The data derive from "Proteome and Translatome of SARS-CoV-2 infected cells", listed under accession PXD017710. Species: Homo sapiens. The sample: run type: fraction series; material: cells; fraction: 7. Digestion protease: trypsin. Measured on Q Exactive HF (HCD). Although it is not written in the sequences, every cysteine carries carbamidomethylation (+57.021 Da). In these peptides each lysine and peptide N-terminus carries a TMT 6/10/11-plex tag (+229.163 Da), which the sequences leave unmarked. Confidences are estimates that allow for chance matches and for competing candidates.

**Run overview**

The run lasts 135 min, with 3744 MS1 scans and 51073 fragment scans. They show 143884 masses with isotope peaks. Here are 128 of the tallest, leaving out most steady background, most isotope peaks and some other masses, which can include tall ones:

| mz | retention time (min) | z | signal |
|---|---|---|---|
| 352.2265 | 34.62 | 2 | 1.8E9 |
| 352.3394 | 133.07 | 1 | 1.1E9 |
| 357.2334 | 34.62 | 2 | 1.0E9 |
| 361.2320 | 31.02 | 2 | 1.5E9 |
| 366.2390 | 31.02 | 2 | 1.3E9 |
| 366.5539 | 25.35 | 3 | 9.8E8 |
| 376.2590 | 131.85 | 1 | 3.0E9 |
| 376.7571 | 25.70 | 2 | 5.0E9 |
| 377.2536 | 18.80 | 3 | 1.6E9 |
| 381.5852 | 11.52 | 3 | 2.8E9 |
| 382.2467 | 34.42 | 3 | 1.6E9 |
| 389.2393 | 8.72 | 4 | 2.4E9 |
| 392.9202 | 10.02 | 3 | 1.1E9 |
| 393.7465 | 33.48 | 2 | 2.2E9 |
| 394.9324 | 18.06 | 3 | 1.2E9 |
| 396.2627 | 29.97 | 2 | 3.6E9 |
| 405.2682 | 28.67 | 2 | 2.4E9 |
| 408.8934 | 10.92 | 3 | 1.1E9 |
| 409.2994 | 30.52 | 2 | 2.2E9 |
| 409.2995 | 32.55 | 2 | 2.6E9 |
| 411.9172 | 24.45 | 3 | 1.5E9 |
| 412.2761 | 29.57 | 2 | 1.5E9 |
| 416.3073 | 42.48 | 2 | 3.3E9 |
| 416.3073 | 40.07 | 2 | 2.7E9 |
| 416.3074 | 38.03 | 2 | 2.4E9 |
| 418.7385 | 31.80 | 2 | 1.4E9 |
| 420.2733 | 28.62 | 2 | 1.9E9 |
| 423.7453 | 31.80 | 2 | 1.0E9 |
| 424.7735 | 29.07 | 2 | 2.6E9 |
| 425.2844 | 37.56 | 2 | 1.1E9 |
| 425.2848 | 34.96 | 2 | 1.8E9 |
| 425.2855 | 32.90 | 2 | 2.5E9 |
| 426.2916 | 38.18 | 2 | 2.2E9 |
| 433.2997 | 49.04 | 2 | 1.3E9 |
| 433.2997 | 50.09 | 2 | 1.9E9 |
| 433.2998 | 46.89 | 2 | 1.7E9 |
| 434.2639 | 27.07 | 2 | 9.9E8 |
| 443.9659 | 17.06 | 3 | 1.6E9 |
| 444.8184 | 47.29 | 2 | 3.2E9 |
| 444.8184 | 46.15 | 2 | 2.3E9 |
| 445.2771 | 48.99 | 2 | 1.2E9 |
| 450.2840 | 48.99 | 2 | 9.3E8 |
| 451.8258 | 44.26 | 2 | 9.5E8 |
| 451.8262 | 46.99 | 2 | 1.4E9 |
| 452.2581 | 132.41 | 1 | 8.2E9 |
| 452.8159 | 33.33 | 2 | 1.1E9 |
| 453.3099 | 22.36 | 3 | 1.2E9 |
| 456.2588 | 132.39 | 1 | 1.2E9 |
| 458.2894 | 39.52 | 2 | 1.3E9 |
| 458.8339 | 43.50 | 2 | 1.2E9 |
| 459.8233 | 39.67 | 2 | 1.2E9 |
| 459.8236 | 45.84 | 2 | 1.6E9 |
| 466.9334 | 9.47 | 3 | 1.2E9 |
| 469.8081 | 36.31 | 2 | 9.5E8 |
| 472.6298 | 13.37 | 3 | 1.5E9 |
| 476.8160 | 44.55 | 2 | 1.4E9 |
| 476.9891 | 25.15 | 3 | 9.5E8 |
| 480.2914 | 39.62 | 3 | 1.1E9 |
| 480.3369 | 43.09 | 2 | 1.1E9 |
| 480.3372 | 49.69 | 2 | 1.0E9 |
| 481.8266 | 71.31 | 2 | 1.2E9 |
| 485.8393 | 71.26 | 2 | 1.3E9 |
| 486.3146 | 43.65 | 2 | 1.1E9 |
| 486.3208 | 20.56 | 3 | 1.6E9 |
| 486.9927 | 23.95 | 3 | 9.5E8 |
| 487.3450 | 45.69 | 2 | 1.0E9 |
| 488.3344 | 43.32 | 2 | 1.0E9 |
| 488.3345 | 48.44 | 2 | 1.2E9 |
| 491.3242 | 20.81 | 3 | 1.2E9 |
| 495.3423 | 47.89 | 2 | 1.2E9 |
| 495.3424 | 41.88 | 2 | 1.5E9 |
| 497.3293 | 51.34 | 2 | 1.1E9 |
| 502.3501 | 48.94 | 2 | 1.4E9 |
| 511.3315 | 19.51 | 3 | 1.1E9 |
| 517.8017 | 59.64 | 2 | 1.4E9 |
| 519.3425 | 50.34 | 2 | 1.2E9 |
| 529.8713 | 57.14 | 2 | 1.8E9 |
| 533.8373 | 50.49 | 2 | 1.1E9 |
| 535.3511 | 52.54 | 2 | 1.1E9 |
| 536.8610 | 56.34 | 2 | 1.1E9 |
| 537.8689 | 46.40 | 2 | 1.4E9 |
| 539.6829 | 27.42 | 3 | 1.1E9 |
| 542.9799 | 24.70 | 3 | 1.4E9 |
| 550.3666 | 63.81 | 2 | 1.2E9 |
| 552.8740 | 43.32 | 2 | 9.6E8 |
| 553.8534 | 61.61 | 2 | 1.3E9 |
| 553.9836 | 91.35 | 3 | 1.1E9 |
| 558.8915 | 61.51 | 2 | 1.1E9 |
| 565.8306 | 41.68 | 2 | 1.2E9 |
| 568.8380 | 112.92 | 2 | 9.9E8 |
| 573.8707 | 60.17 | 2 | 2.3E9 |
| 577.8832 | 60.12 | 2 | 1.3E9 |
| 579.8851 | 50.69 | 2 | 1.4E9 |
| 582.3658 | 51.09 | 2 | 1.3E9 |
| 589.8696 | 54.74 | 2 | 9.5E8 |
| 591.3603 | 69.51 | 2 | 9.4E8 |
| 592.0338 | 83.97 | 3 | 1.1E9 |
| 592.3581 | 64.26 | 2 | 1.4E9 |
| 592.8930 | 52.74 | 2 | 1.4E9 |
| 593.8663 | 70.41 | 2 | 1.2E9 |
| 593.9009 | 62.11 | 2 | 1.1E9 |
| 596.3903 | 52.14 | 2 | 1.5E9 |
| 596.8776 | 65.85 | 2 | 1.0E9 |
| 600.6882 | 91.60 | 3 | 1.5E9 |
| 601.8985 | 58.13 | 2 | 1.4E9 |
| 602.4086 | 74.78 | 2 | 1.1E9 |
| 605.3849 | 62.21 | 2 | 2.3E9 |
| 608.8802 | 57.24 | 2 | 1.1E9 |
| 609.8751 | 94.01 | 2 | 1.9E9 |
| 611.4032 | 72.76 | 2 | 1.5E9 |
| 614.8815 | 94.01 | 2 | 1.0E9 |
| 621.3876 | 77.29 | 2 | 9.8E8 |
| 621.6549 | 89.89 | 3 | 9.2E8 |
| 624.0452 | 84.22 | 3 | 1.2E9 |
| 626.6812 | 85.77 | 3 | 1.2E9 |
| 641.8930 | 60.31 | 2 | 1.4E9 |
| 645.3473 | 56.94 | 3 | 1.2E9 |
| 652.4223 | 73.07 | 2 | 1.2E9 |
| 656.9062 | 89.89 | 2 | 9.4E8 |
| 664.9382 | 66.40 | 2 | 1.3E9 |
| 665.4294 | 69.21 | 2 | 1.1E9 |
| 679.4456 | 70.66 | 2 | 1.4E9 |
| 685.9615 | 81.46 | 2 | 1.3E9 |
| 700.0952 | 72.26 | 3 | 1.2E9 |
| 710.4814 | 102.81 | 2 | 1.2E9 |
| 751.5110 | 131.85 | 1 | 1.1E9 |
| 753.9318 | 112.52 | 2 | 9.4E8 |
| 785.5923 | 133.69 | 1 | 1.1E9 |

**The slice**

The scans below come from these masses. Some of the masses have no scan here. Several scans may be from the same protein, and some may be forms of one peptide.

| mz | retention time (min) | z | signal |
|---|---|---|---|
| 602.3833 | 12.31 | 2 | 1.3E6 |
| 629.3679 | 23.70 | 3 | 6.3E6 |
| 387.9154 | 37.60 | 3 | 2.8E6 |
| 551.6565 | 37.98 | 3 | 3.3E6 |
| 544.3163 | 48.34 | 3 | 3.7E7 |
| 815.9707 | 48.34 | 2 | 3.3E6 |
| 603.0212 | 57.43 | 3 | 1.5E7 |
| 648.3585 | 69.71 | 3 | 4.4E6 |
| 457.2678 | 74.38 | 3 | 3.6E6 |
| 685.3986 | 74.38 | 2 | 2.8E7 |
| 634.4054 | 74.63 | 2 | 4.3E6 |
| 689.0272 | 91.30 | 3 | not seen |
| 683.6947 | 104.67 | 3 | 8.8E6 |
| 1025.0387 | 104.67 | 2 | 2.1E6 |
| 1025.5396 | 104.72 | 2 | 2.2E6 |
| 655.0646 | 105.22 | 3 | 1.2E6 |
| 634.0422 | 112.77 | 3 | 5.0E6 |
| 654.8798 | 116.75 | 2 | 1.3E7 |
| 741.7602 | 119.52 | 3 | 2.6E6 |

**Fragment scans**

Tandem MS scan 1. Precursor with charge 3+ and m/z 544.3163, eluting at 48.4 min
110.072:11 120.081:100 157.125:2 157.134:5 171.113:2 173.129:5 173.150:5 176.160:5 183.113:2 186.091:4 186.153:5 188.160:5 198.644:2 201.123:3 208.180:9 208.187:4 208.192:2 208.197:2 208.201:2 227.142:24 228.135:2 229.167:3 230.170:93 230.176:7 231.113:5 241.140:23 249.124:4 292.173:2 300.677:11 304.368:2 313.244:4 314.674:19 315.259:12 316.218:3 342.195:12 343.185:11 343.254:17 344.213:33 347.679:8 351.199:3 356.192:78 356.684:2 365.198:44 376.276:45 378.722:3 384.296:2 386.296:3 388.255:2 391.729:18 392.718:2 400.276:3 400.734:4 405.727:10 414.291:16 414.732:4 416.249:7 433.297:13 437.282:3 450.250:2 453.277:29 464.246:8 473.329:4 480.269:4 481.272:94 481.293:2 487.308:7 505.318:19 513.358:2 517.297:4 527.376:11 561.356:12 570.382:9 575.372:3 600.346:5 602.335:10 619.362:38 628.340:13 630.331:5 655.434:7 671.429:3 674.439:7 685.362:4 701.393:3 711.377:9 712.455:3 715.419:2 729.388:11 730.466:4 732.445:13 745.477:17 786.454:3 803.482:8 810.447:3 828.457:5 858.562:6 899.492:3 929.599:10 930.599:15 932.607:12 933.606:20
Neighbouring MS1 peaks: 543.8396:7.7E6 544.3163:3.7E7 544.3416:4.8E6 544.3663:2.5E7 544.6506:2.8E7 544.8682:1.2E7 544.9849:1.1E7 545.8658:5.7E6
Best match: NHFTVALNEK
Match probability: 0.99
Peak identities:
110.072	imm. H
120.081	imm. F
171.113	VA internal
173.129	TV-CO internal
183.113	TV-H2O internal
201.123	TV internal
228.135	LN internal
230.170	whole tag
231.113	FT-H2O internal
241.140	b2++
249.124	FT internal
314.674	b3++
316.218	a1
344.213	b1
356.192	b4-H2O++
356.684	b4-NH3++
365.198	b4++
376.276	y1
405.727	b5-H2O++
414.732	b5++
450.250	b6++
453.277	a2
464.246	b2-NH3
481.272	b2
487.308	y2-H2O
505.318	y2
600.346	a3
602.335	y3-NH3
619.362	y3
628.340	b3
701.393	a4
711.377	b4-H2O
715.419	y4-NH3
729.388	b4
732.445	y4
786.454	y5-NH3
803.482	y5
810.447	b5-H2O
828.457	b5
899.492	b6

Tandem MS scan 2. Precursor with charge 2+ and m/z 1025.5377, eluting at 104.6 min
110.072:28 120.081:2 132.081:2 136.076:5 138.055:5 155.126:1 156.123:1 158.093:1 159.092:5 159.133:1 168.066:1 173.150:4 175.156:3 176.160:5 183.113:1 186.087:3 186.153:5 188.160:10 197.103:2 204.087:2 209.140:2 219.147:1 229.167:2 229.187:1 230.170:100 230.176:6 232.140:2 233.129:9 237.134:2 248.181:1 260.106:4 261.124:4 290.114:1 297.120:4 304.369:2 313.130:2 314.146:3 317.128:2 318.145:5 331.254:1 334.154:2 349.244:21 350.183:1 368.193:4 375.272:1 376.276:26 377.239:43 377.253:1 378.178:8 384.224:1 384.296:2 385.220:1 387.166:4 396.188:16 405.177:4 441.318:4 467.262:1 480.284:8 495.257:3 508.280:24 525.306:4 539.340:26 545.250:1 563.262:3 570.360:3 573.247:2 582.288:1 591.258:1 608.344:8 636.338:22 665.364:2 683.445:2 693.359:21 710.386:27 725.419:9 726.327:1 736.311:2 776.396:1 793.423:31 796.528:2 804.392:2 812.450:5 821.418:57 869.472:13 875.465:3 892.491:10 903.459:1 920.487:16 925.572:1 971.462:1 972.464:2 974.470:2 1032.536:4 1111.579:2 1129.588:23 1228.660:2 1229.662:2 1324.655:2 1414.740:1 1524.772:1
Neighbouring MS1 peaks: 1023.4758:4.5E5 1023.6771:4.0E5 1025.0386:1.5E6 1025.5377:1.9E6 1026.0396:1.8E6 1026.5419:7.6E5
Best match: FMQGQVPYGSWYK isolated at M+1
Match probability: 0.99
Peak identities:
120.081	imm. F
136.076	imm. Y
158.093	QG-CO internal
159.092	imm. W
186.087	QG internal
230.170	whole tag
233.129	PY-CO internal
260.106	MQ internal
261.124	PY internal
314.146	QGQ internal
317.128	MQG internal
318.145	PYG internal
349.244	a1
376.276	y1
377.239	b1
405.177	PYGS internal
480.284	a2
508.280	b2
539.340	y2
591.258	PYGSW internal
608.344	a3
636.338	b3
665.364	a4
693.359	b4
725.419	y3
793.423	a5
804.392	b5-NH3
812.450	y4
821.418	b5
869.472	y5
892.491	a6
903.459	b6-NH3
920.487	b6
1032.536	y6
1111.579	y7-H2O
1129.588	y7
1228.660	y8
1229.662	y8 M+1
1324.655	b10
1524.772	y11-NH3

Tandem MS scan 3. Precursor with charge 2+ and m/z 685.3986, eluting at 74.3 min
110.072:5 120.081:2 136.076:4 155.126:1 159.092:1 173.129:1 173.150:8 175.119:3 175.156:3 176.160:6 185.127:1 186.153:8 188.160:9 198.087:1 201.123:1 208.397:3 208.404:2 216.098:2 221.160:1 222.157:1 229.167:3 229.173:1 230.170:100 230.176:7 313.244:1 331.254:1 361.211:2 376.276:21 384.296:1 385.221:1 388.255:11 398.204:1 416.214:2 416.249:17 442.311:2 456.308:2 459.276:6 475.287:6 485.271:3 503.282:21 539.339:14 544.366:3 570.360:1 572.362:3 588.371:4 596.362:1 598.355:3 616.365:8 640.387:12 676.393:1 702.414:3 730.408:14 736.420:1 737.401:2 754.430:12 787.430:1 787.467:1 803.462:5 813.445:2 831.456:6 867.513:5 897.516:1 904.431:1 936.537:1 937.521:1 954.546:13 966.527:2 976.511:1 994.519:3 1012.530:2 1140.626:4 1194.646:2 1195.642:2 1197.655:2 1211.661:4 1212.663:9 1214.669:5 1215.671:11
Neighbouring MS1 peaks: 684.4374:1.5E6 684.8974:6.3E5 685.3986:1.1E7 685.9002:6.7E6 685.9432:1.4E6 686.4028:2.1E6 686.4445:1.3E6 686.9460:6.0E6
Best match: WSLNTYK
Match probability: 0.99
Peak identities:
136.076	imm. Y
159.092	imm. W
173.129	SL-CO internal
198.087	NT-H2O internal
201.123	SL internal
216.098	NT internal
230.170	whole tag
376.276	y1
388.255	a1
416.214	SLNT internal
416.249	b1
475.287	a2
485.271	b2-H2O
503.282	b2
539.339	y2
588.371	a3
598.355	b3-H2O
616.365	b3
640.387	y3
676.393	parent-H2O++
702.414	a4
730.408	b4
736.420	y4-H2O
737.401	y4-NH3
754.430	y4
803.462	a5
813.445	b5-H2O
831.456	b5
867.513	y5
936.537	y6-H2O
937.521	y6-NH3
954.546	y6
966.527	a6
976.511	b6-H2O
994.519	b6

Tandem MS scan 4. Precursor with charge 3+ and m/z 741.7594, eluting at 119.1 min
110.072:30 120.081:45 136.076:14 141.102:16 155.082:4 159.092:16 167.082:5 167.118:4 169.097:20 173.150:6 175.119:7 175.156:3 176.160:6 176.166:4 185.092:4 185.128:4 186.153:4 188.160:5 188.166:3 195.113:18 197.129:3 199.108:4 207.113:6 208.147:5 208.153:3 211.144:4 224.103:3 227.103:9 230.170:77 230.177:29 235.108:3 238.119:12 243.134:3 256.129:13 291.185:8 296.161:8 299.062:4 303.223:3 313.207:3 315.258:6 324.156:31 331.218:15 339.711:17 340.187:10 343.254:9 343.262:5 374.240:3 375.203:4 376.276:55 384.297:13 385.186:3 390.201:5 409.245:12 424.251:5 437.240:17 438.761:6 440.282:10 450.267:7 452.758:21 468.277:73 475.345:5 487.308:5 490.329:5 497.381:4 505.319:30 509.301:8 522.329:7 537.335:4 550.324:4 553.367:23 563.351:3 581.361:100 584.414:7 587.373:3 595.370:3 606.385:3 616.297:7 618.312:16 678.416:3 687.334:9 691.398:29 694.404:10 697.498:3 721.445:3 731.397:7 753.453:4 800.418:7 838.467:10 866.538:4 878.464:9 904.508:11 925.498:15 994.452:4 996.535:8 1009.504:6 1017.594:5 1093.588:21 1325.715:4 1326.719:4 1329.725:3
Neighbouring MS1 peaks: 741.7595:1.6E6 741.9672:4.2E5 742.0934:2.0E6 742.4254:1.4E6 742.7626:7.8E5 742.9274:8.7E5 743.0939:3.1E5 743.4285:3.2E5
Best match: THLPPELLPASFWEK
Match probability: 0.99
Peak identities:
110.072	imm. H
120.081	imm. F
141.102	PA-CO internal
159.092	imm. W
167.118	PP-CO internal
169.097	PA internal
195.113	PP internal
199.108	PE-CO internal
207.113	SF-CO internal
211.144	LP internal
227.103	PE internal
230.170	whole tag
235.108	SF internal
238.119	PAS-H2O internal
243.134	EL internal
256.129	PAS internal
291.185	b3++
303.223	a1
324.156	PPE internal
331.218	b1
339.711	b4++
340.187	PEL internal
376.276	y1
437.240	LPPE internal
440.282	a2
450.267	b2-H2O
452.758	b6++
468.277	b2
487.308	y2-H2O
505.319	y2
509.301	b7++
550.324	PPELL internal
553.367	a3
563.351	b3-H2O
581.361	b3
678.416	b4
691.398	y3
838.467	y4
904.508	b6
925.498	y5
996.535	y6
1017.594	b7
1093.588	y7

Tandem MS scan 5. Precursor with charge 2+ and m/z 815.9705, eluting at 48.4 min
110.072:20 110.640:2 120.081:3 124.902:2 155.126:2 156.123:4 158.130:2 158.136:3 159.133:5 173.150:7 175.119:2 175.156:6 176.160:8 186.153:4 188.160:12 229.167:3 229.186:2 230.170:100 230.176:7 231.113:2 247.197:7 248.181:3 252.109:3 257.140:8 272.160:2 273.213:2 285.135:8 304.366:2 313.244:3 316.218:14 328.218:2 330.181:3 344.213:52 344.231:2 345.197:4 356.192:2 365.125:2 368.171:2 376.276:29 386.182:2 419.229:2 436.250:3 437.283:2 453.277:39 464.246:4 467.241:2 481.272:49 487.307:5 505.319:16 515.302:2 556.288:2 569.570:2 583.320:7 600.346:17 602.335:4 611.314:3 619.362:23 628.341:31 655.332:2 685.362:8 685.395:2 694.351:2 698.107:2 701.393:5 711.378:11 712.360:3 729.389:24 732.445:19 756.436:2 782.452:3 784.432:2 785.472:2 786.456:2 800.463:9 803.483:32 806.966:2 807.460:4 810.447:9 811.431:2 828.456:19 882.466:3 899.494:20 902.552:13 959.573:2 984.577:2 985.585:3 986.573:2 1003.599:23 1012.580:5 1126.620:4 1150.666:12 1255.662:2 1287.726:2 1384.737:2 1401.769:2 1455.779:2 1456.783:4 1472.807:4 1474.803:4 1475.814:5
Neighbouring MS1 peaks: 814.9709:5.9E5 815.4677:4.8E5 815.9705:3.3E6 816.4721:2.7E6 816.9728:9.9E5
The same neutral mass as scan 1, in a different charge state and at about the same time. Shared peaks include that scan's b4, b5, b6, y1, y2, y3, y4 and y5.
Best match: NHFTVALNEK
Match probability: 0.99
Peak identities:
110.072	imm. H
120.081	imm. F
230.170	whole tag
257.140	HF-CO internal
272.160	TVA internal
285.135	HF internal
316.218	a1
344.213	b1
368.171	HFT-H2O internal
376.276	y1
386.182	HFT internal
419.229	FTVA internal
453.277	a2
464.246	b2-NH3
481.272	b2
487.307	y2-H2O
505.319	y2
600.346	a3
602.335	y3-NH3
611.314	b3-NH3
619.362	y3
628.341	b3
701.393	a4
711.378	b4-H2O
712.360	b4-NH3
729.389	b4
732.445	y4
785.472	y5-H2O
786.456	y5-NH3
800.463	a5
803.483	y5
806.966	parent-H2O++
807.460	parent-NH3++
810.447	b5-H2O
811.431	b5-NH3
828.456	b5
882.466	b6-NH3
899.494	b6
902.552	y6
984.577	a7
985.585	y7-H2O
986.573	y7-NH3
1003.599	y7
1012.580	b7
1126.620	b8
1150.666	y8
1255.662	b9
1287.726	y9

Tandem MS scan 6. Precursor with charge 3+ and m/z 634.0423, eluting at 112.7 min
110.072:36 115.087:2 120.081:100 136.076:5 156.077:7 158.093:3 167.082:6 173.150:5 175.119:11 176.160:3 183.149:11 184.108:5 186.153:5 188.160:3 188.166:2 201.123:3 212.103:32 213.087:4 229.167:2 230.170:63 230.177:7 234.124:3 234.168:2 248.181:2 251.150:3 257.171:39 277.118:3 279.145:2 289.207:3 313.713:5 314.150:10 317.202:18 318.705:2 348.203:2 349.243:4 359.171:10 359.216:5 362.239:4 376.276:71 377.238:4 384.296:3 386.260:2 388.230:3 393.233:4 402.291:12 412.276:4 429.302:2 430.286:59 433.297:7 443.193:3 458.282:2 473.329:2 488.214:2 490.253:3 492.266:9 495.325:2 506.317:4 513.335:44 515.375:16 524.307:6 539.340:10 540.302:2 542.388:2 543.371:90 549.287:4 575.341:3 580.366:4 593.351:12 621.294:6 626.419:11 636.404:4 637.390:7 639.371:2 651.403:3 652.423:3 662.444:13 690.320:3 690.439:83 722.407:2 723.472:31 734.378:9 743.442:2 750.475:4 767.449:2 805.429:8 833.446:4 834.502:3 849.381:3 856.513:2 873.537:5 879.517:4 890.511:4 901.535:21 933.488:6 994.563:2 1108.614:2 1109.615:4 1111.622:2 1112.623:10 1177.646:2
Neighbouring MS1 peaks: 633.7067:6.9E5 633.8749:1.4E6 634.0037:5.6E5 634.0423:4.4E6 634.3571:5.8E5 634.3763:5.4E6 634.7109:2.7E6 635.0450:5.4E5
Best match: SLIFPNFEPLHK
Match probability: 0.99
Peak identities:
110.072	imm. H
120.081	imm. F
184.108	PN-CO internal
212.103	PN internal
230.170	whole tag
251.150	LH internal
257.171	y2++
277.118	FE internal
289.207	a1
313.713	y3++
317.202	b1
348.203	PLH internal
359.171	FPN internal
362.239	y4++
376.276	y1
402.291	a2
412.276	b2-H2O
430.286	b2
488.214	PNFE internal
495.325	y2-H2O
513.335	y2
515.375	a3
543.371	b3
626.419	y3
662.444	a4
690.439	b4
723.472	y4
834.502	y5-H2O
873.537	a6
901.535	b6
1177.646	b8
Likely also present: EMMLVTSGAVAFGK [z=3] - y2 433.297, b2 490.253, y3 580.366, b3 621.294, y4 651.403, b4 734.378, y5 750.475, b5 833.446

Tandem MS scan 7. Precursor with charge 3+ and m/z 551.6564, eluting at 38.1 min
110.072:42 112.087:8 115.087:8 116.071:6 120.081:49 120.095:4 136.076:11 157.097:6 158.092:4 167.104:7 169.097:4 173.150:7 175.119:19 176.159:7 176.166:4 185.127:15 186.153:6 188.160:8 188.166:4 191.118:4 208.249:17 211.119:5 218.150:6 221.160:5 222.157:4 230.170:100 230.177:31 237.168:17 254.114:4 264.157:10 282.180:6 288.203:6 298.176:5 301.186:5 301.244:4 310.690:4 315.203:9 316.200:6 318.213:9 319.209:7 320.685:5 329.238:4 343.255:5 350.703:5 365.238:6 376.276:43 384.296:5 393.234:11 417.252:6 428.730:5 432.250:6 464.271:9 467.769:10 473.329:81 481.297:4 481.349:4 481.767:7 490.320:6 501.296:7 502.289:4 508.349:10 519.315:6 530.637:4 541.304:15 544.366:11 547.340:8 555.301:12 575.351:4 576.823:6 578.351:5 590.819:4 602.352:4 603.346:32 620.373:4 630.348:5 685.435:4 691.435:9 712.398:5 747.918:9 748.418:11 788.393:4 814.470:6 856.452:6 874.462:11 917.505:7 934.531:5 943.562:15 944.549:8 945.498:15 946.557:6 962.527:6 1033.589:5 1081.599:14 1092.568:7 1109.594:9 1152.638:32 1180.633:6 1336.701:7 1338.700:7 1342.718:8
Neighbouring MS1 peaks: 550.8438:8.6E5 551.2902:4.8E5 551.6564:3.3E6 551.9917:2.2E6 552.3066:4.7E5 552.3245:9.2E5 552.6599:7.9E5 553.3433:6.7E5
Best match: YARPSSAFAPK
Match probability: 0.99
Peak identities:
112.087	imm. R-NH3
120.081	imm. F
136.076	imm. Y
230.170	whole tag
237.168	y2++
310.690	b3++
350.703	b4-NH3++
365.238	a1
376.276	y1
393.234	b1
464.271	b2
473.329	y2
481.767	b7++
544.366	y3
555.301	b8++
590.819	b9++
603.346	b3-NH3
620.373	b3
691.435	y4
874.462	b6-NH3
934.531	a7
945.498	b7-NH3
962.527	b7
1033.589	y8
1081.599	a8
1092.568	b8-NH3
1109.594	b8
1152.638	a9
1180.633	b9

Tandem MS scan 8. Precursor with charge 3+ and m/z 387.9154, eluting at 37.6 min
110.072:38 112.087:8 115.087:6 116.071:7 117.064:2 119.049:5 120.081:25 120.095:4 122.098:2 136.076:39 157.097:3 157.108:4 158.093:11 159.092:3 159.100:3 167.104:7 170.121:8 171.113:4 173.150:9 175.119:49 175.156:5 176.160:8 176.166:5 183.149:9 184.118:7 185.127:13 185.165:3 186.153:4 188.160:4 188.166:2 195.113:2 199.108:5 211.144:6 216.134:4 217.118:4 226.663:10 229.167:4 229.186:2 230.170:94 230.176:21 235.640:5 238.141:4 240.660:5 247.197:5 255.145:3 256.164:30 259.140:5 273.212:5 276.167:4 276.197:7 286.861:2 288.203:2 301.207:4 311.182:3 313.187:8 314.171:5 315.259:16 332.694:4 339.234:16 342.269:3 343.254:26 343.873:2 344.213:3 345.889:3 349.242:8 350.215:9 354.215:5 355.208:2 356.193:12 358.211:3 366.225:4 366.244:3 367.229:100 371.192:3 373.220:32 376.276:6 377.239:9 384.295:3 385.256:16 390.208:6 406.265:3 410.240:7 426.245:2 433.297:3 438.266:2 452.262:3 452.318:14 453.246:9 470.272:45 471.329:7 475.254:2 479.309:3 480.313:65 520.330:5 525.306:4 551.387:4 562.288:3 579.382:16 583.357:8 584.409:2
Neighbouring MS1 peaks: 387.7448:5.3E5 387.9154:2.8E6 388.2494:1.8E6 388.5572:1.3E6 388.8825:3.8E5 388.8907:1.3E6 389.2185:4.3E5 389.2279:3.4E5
Best match: HLVLPPTR
Match probability: 0.99
Peak identities:
110.072	imm. H
112.087	imm. R-NH3
157.108	y1-H2O
158.093	y1-NH3
171.113	PT-CO internal
175.119	y1
183.149	LP-CO internal
184.118	b1++
195.113	PP internal
199.108	PT internal
211.144	LP internal
230.170	whole tag
235.640	y4++
240.660	b2++
259.140	y2-NH3
276.167	y2
339.234	a1
355.208	y3-H2O
356.193	y3-NH3
367.229	b1
373.220	y3
452.262	y4-H2O
452.318	a2
453.246	y4-NH3
470.272	y4
480.313	b2
551.387	a3
579.382	b3
583.357	y5

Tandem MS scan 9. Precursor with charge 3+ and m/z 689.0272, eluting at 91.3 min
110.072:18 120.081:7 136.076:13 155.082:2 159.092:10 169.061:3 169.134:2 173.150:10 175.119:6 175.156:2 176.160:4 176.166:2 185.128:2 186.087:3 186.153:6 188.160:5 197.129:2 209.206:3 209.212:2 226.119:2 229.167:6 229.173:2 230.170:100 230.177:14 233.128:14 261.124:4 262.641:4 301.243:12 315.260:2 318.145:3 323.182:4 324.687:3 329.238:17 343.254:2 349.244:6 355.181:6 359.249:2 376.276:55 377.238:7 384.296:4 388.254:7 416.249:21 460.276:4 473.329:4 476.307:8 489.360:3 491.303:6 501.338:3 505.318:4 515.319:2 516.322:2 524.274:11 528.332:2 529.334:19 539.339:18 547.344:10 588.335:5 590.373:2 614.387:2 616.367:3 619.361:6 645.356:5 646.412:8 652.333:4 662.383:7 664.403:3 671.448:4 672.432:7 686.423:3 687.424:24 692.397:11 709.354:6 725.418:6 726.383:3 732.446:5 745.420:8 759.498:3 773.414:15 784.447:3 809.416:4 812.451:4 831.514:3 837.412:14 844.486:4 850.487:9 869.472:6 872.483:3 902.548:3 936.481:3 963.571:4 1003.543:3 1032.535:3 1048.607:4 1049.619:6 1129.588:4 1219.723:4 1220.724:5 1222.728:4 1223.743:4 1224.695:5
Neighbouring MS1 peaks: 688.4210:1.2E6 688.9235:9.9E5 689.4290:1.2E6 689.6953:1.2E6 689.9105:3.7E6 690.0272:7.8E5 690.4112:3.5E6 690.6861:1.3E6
Best match: FM(+15.99)QGQVPYGSWYK
Match probability: 0.99
Peak identities:
120.081	imm. F
136.076	imm. Y
159.092	imm. W
230.170	whole tag
318.145	PYG internal
349.244	a1
359.249	y1-NH3
376.276	y1
377.238	b1
460.276	b2-CH4SO
524.274	b2
539.339	y2
588.335	b3-CH4SO
645.356	b4-CH4SO
652.333	b3
709.354	b4
725.418	y3
773.414	b5-CH4SO
809.416	a5
812.451	y4
837.412	b5
869.472	y5
872.483	b6-CH4SO
936.481	b6
1032.535	y6
1129.588	y7
Likely also present: WLYPVDK [z=2] - y2 491.303, b2 529.334, y3 590.373, y4 687.424, b3 692.397, y5 850.487, y6 963.571, b6 1003.543

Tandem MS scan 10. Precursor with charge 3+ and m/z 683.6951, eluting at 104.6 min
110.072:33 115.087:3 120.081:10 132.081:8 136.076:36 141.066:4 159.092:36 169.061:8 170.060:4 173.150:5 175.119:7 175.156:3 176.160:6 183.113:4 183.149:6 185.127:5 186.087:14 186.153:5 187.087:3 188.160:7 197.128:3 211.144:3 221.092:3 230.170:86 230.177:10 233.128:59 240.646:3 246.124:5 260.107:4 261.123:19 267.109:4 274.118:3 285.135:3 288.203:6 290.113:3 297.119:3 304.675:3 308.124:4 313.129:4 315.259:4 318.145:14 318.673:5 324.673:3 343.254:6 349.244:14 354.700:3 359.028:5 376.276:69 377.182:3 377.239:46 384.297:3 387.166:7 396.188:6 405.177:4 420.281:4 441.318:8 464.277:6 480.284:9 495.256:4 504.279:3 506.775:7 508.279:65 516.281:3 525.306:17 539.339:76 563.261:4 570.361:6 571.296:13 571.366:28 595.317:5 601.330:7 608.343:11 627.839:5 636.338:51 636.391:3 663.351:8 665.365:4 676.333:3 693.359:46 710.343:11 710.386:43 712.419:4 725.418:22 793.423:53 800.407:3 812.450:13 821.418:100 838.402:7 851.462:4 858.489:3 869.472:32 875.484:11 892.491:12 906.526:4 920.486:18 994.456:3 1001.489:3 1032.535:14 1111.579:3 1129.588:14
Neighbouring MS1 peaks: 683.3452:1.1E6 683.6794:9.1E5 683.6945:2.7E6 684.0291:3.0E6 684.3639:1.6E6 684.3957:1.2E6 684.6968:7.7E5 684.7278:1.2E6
Relative to scan 9, the neutral mass is about 16.00 Da lighter. Recurring here: scan 9's b1, y1, y2, y3, y4, y5, y6 and y7. Moved by the same mass: that scan's b2 to 508.279, b3 to 636.338, b4 to 693.359, b5 to 821.418, b6 to 920.486.
Best match: FMQGQVPYGSWYK
Match probability: 0.99
Peak identities:
120.081	imm. F
136.076	imm. Y
159.092	imm. W
186.087	QG internal
197.128	VP internal
221.092	YG internal
230.170	whole tag
233.128	PY-CO internal
246.124	SW-CO internal
260.107	MQ internal
261.123	PY internal
274.118	SW internal
290.113	YGS-H2O internal
308.124	YGS internal
318.145	PYG internal
349.244	a1
354.700	y3-NH3++
376.276	y1
377.239	b1
405.177	PYGS internal
480.284	a2
508.279	b2
539.339	y2
608.343	a3
636.338	b3
665.365	a4
676.333	b4-NH3
693.359	b4
725.418	y3
793.423	a5
812.450	y4
821.418	b5
851.462	y5-H2O
869.472	y5
892.491	a6
920.486	b6
1032.535	y6
1111.579	y7-H2O
1129.588	y7

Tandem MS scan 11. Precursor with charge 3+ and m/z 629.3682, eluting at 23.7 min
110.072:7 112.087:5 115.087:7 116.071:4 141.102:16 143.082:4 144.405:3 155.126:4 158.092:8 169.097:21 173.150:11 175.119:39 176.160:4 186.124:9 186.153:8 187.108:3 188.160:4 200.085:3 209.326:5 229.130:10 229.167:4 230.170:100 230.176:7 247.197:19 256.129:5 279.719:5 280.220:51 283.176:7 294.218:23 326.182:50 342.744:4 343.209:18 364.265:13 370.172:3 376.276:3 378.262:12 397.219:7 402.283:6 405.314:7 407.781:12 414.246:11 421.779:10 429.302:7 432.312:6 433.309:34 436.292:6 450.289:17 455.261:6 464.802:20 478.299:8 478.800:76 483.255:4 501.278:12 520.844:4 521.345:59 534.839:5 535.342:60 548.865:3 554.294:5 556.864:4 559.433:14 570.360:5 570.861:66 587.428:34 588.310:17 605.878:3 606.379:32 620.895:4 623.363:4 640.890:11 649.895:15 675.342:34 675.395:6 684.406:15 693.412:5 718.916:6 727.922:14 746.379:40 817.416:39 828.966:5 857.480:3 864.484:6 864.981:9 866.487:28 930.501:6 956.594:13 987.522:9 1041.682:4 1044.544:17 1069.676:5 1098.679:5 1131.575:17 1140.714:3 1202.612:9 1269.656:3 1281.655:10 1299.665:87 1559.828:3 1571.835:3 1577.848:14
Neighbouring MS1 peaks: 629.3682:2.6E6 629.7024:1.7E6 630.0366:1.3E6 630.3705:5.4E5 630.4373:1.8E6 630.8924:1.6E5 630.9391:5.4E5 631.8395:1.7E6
Best match: KPASGGLAASSSAPAR
Match probability: 0.99
Peak identities:
112.087	imm. R-NH3
115.087	AA-CO internal
141.102	PA-CO internal
143.082	AA internal
158.092	y1-NH3
169.097	PA internal
175.119	y1
229.130	y2-NH3
230.170	whole tag
256.129	PAS internal
294.218	b1++
326.182	y3-NH3
342.744	b2++
343.209	y3
370.172	PASGG internal
378.262	b3++
397.219	y4-NH3
414.246	y4
421.779	b4++
450.289	b5++
478.800	b6++
483.255	PASGGL internal
501.278	y5
535.342	b7++
559.433	a1
570.861	b8++
587.428	b1
588.310	y6
606.379	b9++
623.363	parent-H2O+++
640.890	b10-H2O++
649.895	b10++
675.342	y7
684.406	b11-H2O++
693.412	b11++
727.922	b12-H2O++
746.379	y8
817.416	y9
930.501	y10
956.594	b6
987.522	y11
1041.682	a7
1044.544	y12
1069.676	b7
1131.575	y13
1140.714	b8
1202.612	y14
1281.655	y15-H2O
1299.665	y15

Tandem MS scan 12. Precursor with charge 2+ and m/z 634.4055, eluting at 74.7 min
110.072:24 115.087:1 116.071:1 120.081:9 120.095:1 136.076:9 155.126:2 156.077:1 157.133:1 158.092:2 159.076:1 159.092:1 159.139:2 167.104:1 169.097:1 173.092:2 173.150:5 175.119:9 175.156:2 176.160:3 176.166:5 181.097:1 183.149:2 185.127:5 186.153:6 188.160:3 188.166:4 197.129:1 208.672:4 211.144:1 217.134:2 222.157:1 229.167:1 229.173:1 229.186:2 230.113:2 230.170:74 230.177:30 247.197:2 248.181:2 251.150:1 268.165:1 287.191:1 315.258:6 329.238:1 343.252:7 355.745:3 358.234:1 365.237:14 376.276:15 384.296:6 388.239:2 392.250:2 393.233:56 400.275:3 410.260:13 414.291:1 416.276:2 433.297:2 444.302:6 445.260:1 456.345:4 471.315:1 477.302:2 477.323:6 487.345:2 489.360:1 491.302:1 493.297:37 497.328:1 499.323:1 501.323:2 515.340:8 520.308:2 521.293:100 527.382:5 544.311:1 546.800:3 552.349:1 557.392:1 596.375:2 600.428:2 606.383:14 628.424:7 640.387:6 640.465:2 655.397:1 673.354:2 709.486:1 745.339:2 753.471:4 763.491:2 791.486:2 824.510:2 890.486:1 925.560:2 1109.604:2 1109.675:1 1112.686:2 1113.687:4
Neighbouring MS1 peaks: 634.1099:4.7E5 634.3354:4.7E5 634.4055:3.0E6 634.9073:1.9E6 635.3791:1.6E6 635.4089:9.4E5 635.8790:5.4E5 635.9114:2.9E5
Best match: LTALYTK
Match probability: 0.90
Peak identities:
136.076	imm. Y
230.170	whole tag
315.258	a1
343.252	b1
376.276	y1
444.302	b2
477.323	y2
487.345	a3
497.328	b3-H2O
515.340	b3
600.428	a4
628.424	b4
640.387	y3
753.471	y4
763.491	a5
791.486	b5
824.510	y5
925.560	y6

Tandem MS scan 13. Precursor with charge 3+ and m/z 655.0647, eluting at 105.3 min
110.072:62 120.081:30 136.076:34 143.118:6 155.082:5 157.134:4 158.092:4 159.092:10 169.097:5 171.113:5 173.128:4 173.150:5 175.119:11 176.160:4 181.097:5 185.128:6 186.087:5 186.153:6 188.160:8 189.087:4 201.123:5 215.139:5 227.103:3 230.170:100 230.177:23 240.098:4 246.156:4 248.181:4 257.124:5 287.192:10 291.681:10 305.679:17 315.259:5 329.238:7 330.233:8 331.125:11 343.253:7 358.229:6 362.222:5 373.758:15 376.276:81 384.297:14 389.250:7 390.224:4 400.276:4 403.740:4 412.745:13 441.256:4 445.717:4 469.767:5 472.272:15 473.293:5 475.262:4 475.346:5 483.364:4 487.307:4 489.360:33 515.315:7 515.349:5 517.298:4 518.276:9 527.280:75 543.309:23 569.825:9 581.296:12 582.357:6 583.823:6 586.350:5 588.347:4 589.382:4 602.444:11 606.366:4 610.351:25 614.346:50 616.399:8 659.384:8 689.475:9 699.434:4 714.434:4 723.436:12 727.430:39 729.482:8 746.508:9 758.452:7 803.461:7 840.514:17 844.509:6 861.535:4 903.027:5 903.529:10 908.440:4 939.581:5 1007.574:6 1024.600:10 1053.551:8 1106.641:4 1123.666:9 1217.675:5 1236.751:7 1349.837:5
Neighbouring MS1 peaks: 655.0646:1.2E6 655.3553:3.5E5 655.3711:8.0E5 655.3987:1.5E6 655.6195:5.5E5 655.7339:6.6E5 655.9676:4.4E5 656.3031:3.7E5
Best match: GANAALLVYDITRK
Match probability: 0.99
Peak identities:
136.076	imm. Y
230.170	whole tag
257.124	ANA internal
287.192	b1
330.233	a2
358.229	b2
373.758	y4++
376.276	y1
472.272	b3
515.315	a4
515.349	y2-NH3
543.309	b4
586.350	a5
614.346	b5
616.399	y3-NH3
699.434	a6
727.430	b6
729.482	y4-NH3
746.508	y4
840.514	b7
844.509	y5-NH3
861.535	y5
939.581	b8
1007.574	y6-NH3
1024.600	y6
1106.641	y7-NH3
1123.666	y7
1217.675	b10
1236.751	y8
1349.837	y9

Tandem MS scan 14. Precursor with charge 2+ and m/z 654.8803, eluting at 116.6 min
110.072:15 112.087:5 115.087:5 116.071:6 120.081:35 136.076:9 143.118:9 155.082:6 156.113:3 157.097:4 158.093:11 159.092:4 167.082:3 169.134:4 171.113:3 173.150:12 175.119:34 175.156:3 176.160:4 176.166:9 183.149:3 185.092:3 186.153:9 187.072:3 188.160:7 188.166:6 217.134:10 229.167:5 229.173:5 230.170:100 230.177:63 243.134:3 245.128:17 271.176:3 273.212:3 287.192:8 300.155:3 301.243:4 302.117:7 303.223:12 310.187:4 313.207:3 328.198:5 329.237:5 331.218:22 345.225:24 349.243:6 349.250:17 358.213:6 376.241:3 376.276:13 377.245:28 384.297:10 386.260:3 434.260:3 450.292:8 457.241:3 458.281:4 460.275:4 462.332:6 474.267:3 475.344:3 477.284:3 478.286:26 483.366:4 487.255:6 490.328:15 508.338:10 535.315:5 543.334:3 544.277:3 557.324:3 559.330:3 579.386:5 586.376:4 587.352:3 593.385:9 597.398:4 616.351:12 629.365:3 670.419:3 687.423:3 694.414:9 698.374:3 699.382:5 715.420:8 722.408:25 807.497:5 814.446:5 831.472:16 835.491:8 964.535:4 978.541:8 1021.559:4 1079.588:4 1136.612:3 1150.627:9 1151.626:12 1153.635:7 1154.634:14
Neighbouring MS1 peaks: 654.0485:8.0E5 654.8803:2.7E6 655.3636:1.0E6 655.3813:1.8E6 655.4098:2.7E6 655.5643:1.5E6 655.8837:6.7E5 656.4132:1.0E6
Best match: TFPFLEGLR
Match probability: 0.99
Peak identities:
112.087	imm. R-NH3
120.081	imm. F
158.093	y1-NH3
175.119	y1
230.170	whole tag
271.176	y2-NH3
300.155	LEG internal
303.223	a1
328.198	y3-NH3
331.218	b1
345.225	y3
358.213	PFL internal
450.292	a2
457.241	y4-NH3
460.275	b2-H2O
474.267	y4
478.286	b2
487.255	PFLE internal
544.277	PFLEG internal
557.324	b3-H2O
587.352	y5
694.414	a4
722.408	b4
807.497	a5
814.446	y7-NH3
831.472	y7
835.491	b5
964.535	b6
978.541	y8
1021.559	b7

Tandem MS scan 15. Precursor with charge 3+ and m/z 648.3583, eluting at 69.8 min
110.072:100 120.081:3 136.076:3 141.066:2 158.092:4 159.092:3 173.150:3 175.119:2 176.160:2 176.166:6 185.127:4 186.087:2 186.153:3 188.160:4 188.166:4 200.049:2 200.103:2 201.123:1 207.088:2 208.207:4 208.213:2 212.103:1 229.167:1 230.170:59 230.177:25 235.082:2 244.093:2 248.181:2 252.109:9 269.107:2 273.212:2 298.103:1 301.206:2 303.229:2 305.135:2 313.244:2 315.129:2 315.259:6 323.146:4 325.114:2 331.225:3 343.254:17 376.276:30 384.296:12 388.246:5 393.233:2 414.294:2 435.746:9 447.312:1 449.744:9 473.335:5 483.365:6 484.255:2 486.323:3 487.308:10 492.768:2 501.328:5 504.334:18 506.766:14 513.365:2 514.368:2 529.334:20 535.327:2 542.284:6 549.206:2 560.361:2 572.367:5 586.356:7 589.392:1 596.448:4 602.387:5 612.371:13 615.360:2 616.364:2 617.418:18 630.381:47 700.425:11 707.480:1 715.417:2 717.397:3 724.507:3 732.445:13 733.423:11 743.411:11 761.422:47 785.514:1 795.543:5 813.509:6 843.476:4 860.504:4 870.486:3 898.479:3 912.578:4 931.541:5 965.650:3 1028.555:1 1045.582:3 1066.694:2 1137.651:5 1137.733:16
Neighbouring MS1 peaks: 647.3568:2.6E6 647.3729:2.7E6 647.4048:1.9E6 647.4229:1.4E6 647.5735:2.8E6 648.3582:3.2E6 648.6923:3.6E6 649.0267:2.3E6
Best match: LWTMHNAQDLQK
Match probability: 0.99
Peak identities:
110.072	imm. H
158.092	NA-CO internal
159.092	imm. W
186.087	NA internal
200.103	AQ internal
230.170	whole tag
244.093	QD internal
252.109	HN internal
269.107	MH internal
315.129	AQD internal
315.259	a1
323.146	HNA internal
343.254	b1
376.276	y1
449.744	b5++
486.323	y2-H2O
487.308	y2-NH3
504.334	y2
506.766	b6++
529.334	b2
542.284	b7++
602.387	a3
612.371	b3-H2O
617.418	y3
630.381	b3
715.417	y4-NH3
732.445	y4
733.423	a4
743.411	b4-H2O
761.422	b4
843.476	y5-NH3
860.504	y5
870.486	a5
898.479	b5
931.541	y6
1028.555	y7-NH3
1045.582	y7

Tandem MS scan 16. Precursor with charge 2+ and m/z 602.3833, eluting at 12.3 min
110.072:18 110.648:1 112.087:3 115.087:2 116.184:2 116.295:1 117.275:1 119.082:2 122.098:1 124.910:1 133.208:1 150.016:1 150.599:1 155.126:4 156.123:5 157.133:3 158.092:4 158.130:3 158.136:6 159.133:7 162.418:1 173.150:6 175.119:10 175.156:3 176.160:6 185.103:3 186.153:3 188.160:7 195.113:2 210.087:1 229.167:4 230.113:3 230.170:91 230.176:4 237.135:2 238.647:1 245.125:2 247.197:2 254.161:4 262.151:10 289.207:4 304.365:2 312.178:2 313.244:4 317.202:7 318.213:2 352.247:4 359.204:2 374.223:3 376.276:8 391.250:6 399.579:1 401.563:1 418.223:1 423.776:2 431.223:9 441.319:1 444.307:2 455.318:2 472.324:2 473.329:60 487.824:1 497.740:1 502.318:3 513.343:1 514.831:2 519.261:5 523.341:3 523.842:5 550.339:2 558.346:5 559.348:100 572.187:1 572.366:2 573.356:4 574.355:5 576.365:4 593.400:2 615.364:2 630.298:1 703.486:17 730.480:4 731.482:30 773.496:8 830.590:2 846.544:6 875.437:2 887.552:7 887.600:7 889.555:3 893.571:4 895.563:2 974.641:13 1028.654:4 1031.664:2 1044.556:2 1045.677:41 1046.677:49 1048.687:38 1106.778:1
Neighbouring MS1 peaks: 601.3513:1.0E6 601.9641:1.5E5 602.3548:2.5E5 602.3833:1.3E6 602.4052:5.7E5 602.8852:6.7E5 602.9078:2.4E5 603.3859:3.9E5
Best match: unidentified

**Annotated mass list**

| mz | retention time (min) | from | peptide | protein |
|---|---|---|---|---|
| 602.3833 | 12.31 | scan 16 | unknown | - |
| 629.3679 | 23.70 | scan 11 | KPASGGLAASSSAPAR | MSH3 |
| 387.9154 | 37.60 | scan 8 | HLVLPPTR | NT5C |
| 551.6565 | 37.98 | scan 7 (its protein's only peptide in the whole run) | YARPSSAFAPK | CPEB4 (rests on one peptide) |
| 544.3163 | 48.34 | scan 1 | NHFTVALNEK | SULT1E1 |
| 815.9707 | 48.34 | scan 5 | NHFTVALNEK | SULT1E1 |
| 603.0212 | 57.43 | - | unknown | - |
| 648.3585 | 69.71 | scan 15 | LWTMHNAQDLQK | MSH3 |
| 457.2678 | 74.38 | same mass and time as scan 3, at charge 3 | WSLNTYK | ARFIP1 |
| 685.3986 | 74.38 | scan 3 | WSLNTYK | ARFIP1 |
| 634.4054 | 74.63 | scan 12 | LTALYTK | MSH3 |
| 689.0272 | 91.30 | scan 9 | FM(+15.99)QGQVPYGSWYK | SULT1E1 |
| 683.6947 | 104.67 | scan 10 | FMQGQVPYGSWYK | SULT1E1 |
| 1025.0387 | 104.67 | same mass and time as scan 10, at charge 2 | FMQGQVPYGSWYK | SULT1E1 |
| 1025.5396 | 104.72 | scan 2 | FMQGQVPYGSWYK isolated at M+1 | SULT1E1 |
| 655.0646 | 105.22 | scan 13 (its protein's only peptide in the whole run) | GANAALLVYDITRK | RAB17 (rests on one peptide) |
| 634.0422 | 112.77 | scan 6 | SLIFPNFEPLHK | FARP1 |
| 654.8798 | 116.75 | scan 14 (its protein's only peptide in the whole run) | TFPFLEGLR | SP100 (or a close relative) (rests on one peptide) |
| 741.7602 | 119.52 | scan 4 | THLPPELLPASFWEK | SULT1E1 |

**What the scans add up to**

- Scans 1, 2, 4, 5, 9 and 10: 3 peptides of Sulfotransferase 1E1 (SULT1E1, P49888). These scans cover residues 106-120, 161-173 and 265-274 of its 294 residues.
- Scans 11, 12 and 15: 3 peptides of DNA mismatch repair protein Msh3 (MSH3, P20585). These scans cover residues 5-20, 330-336 and 1110-1121 of its 1137 residues.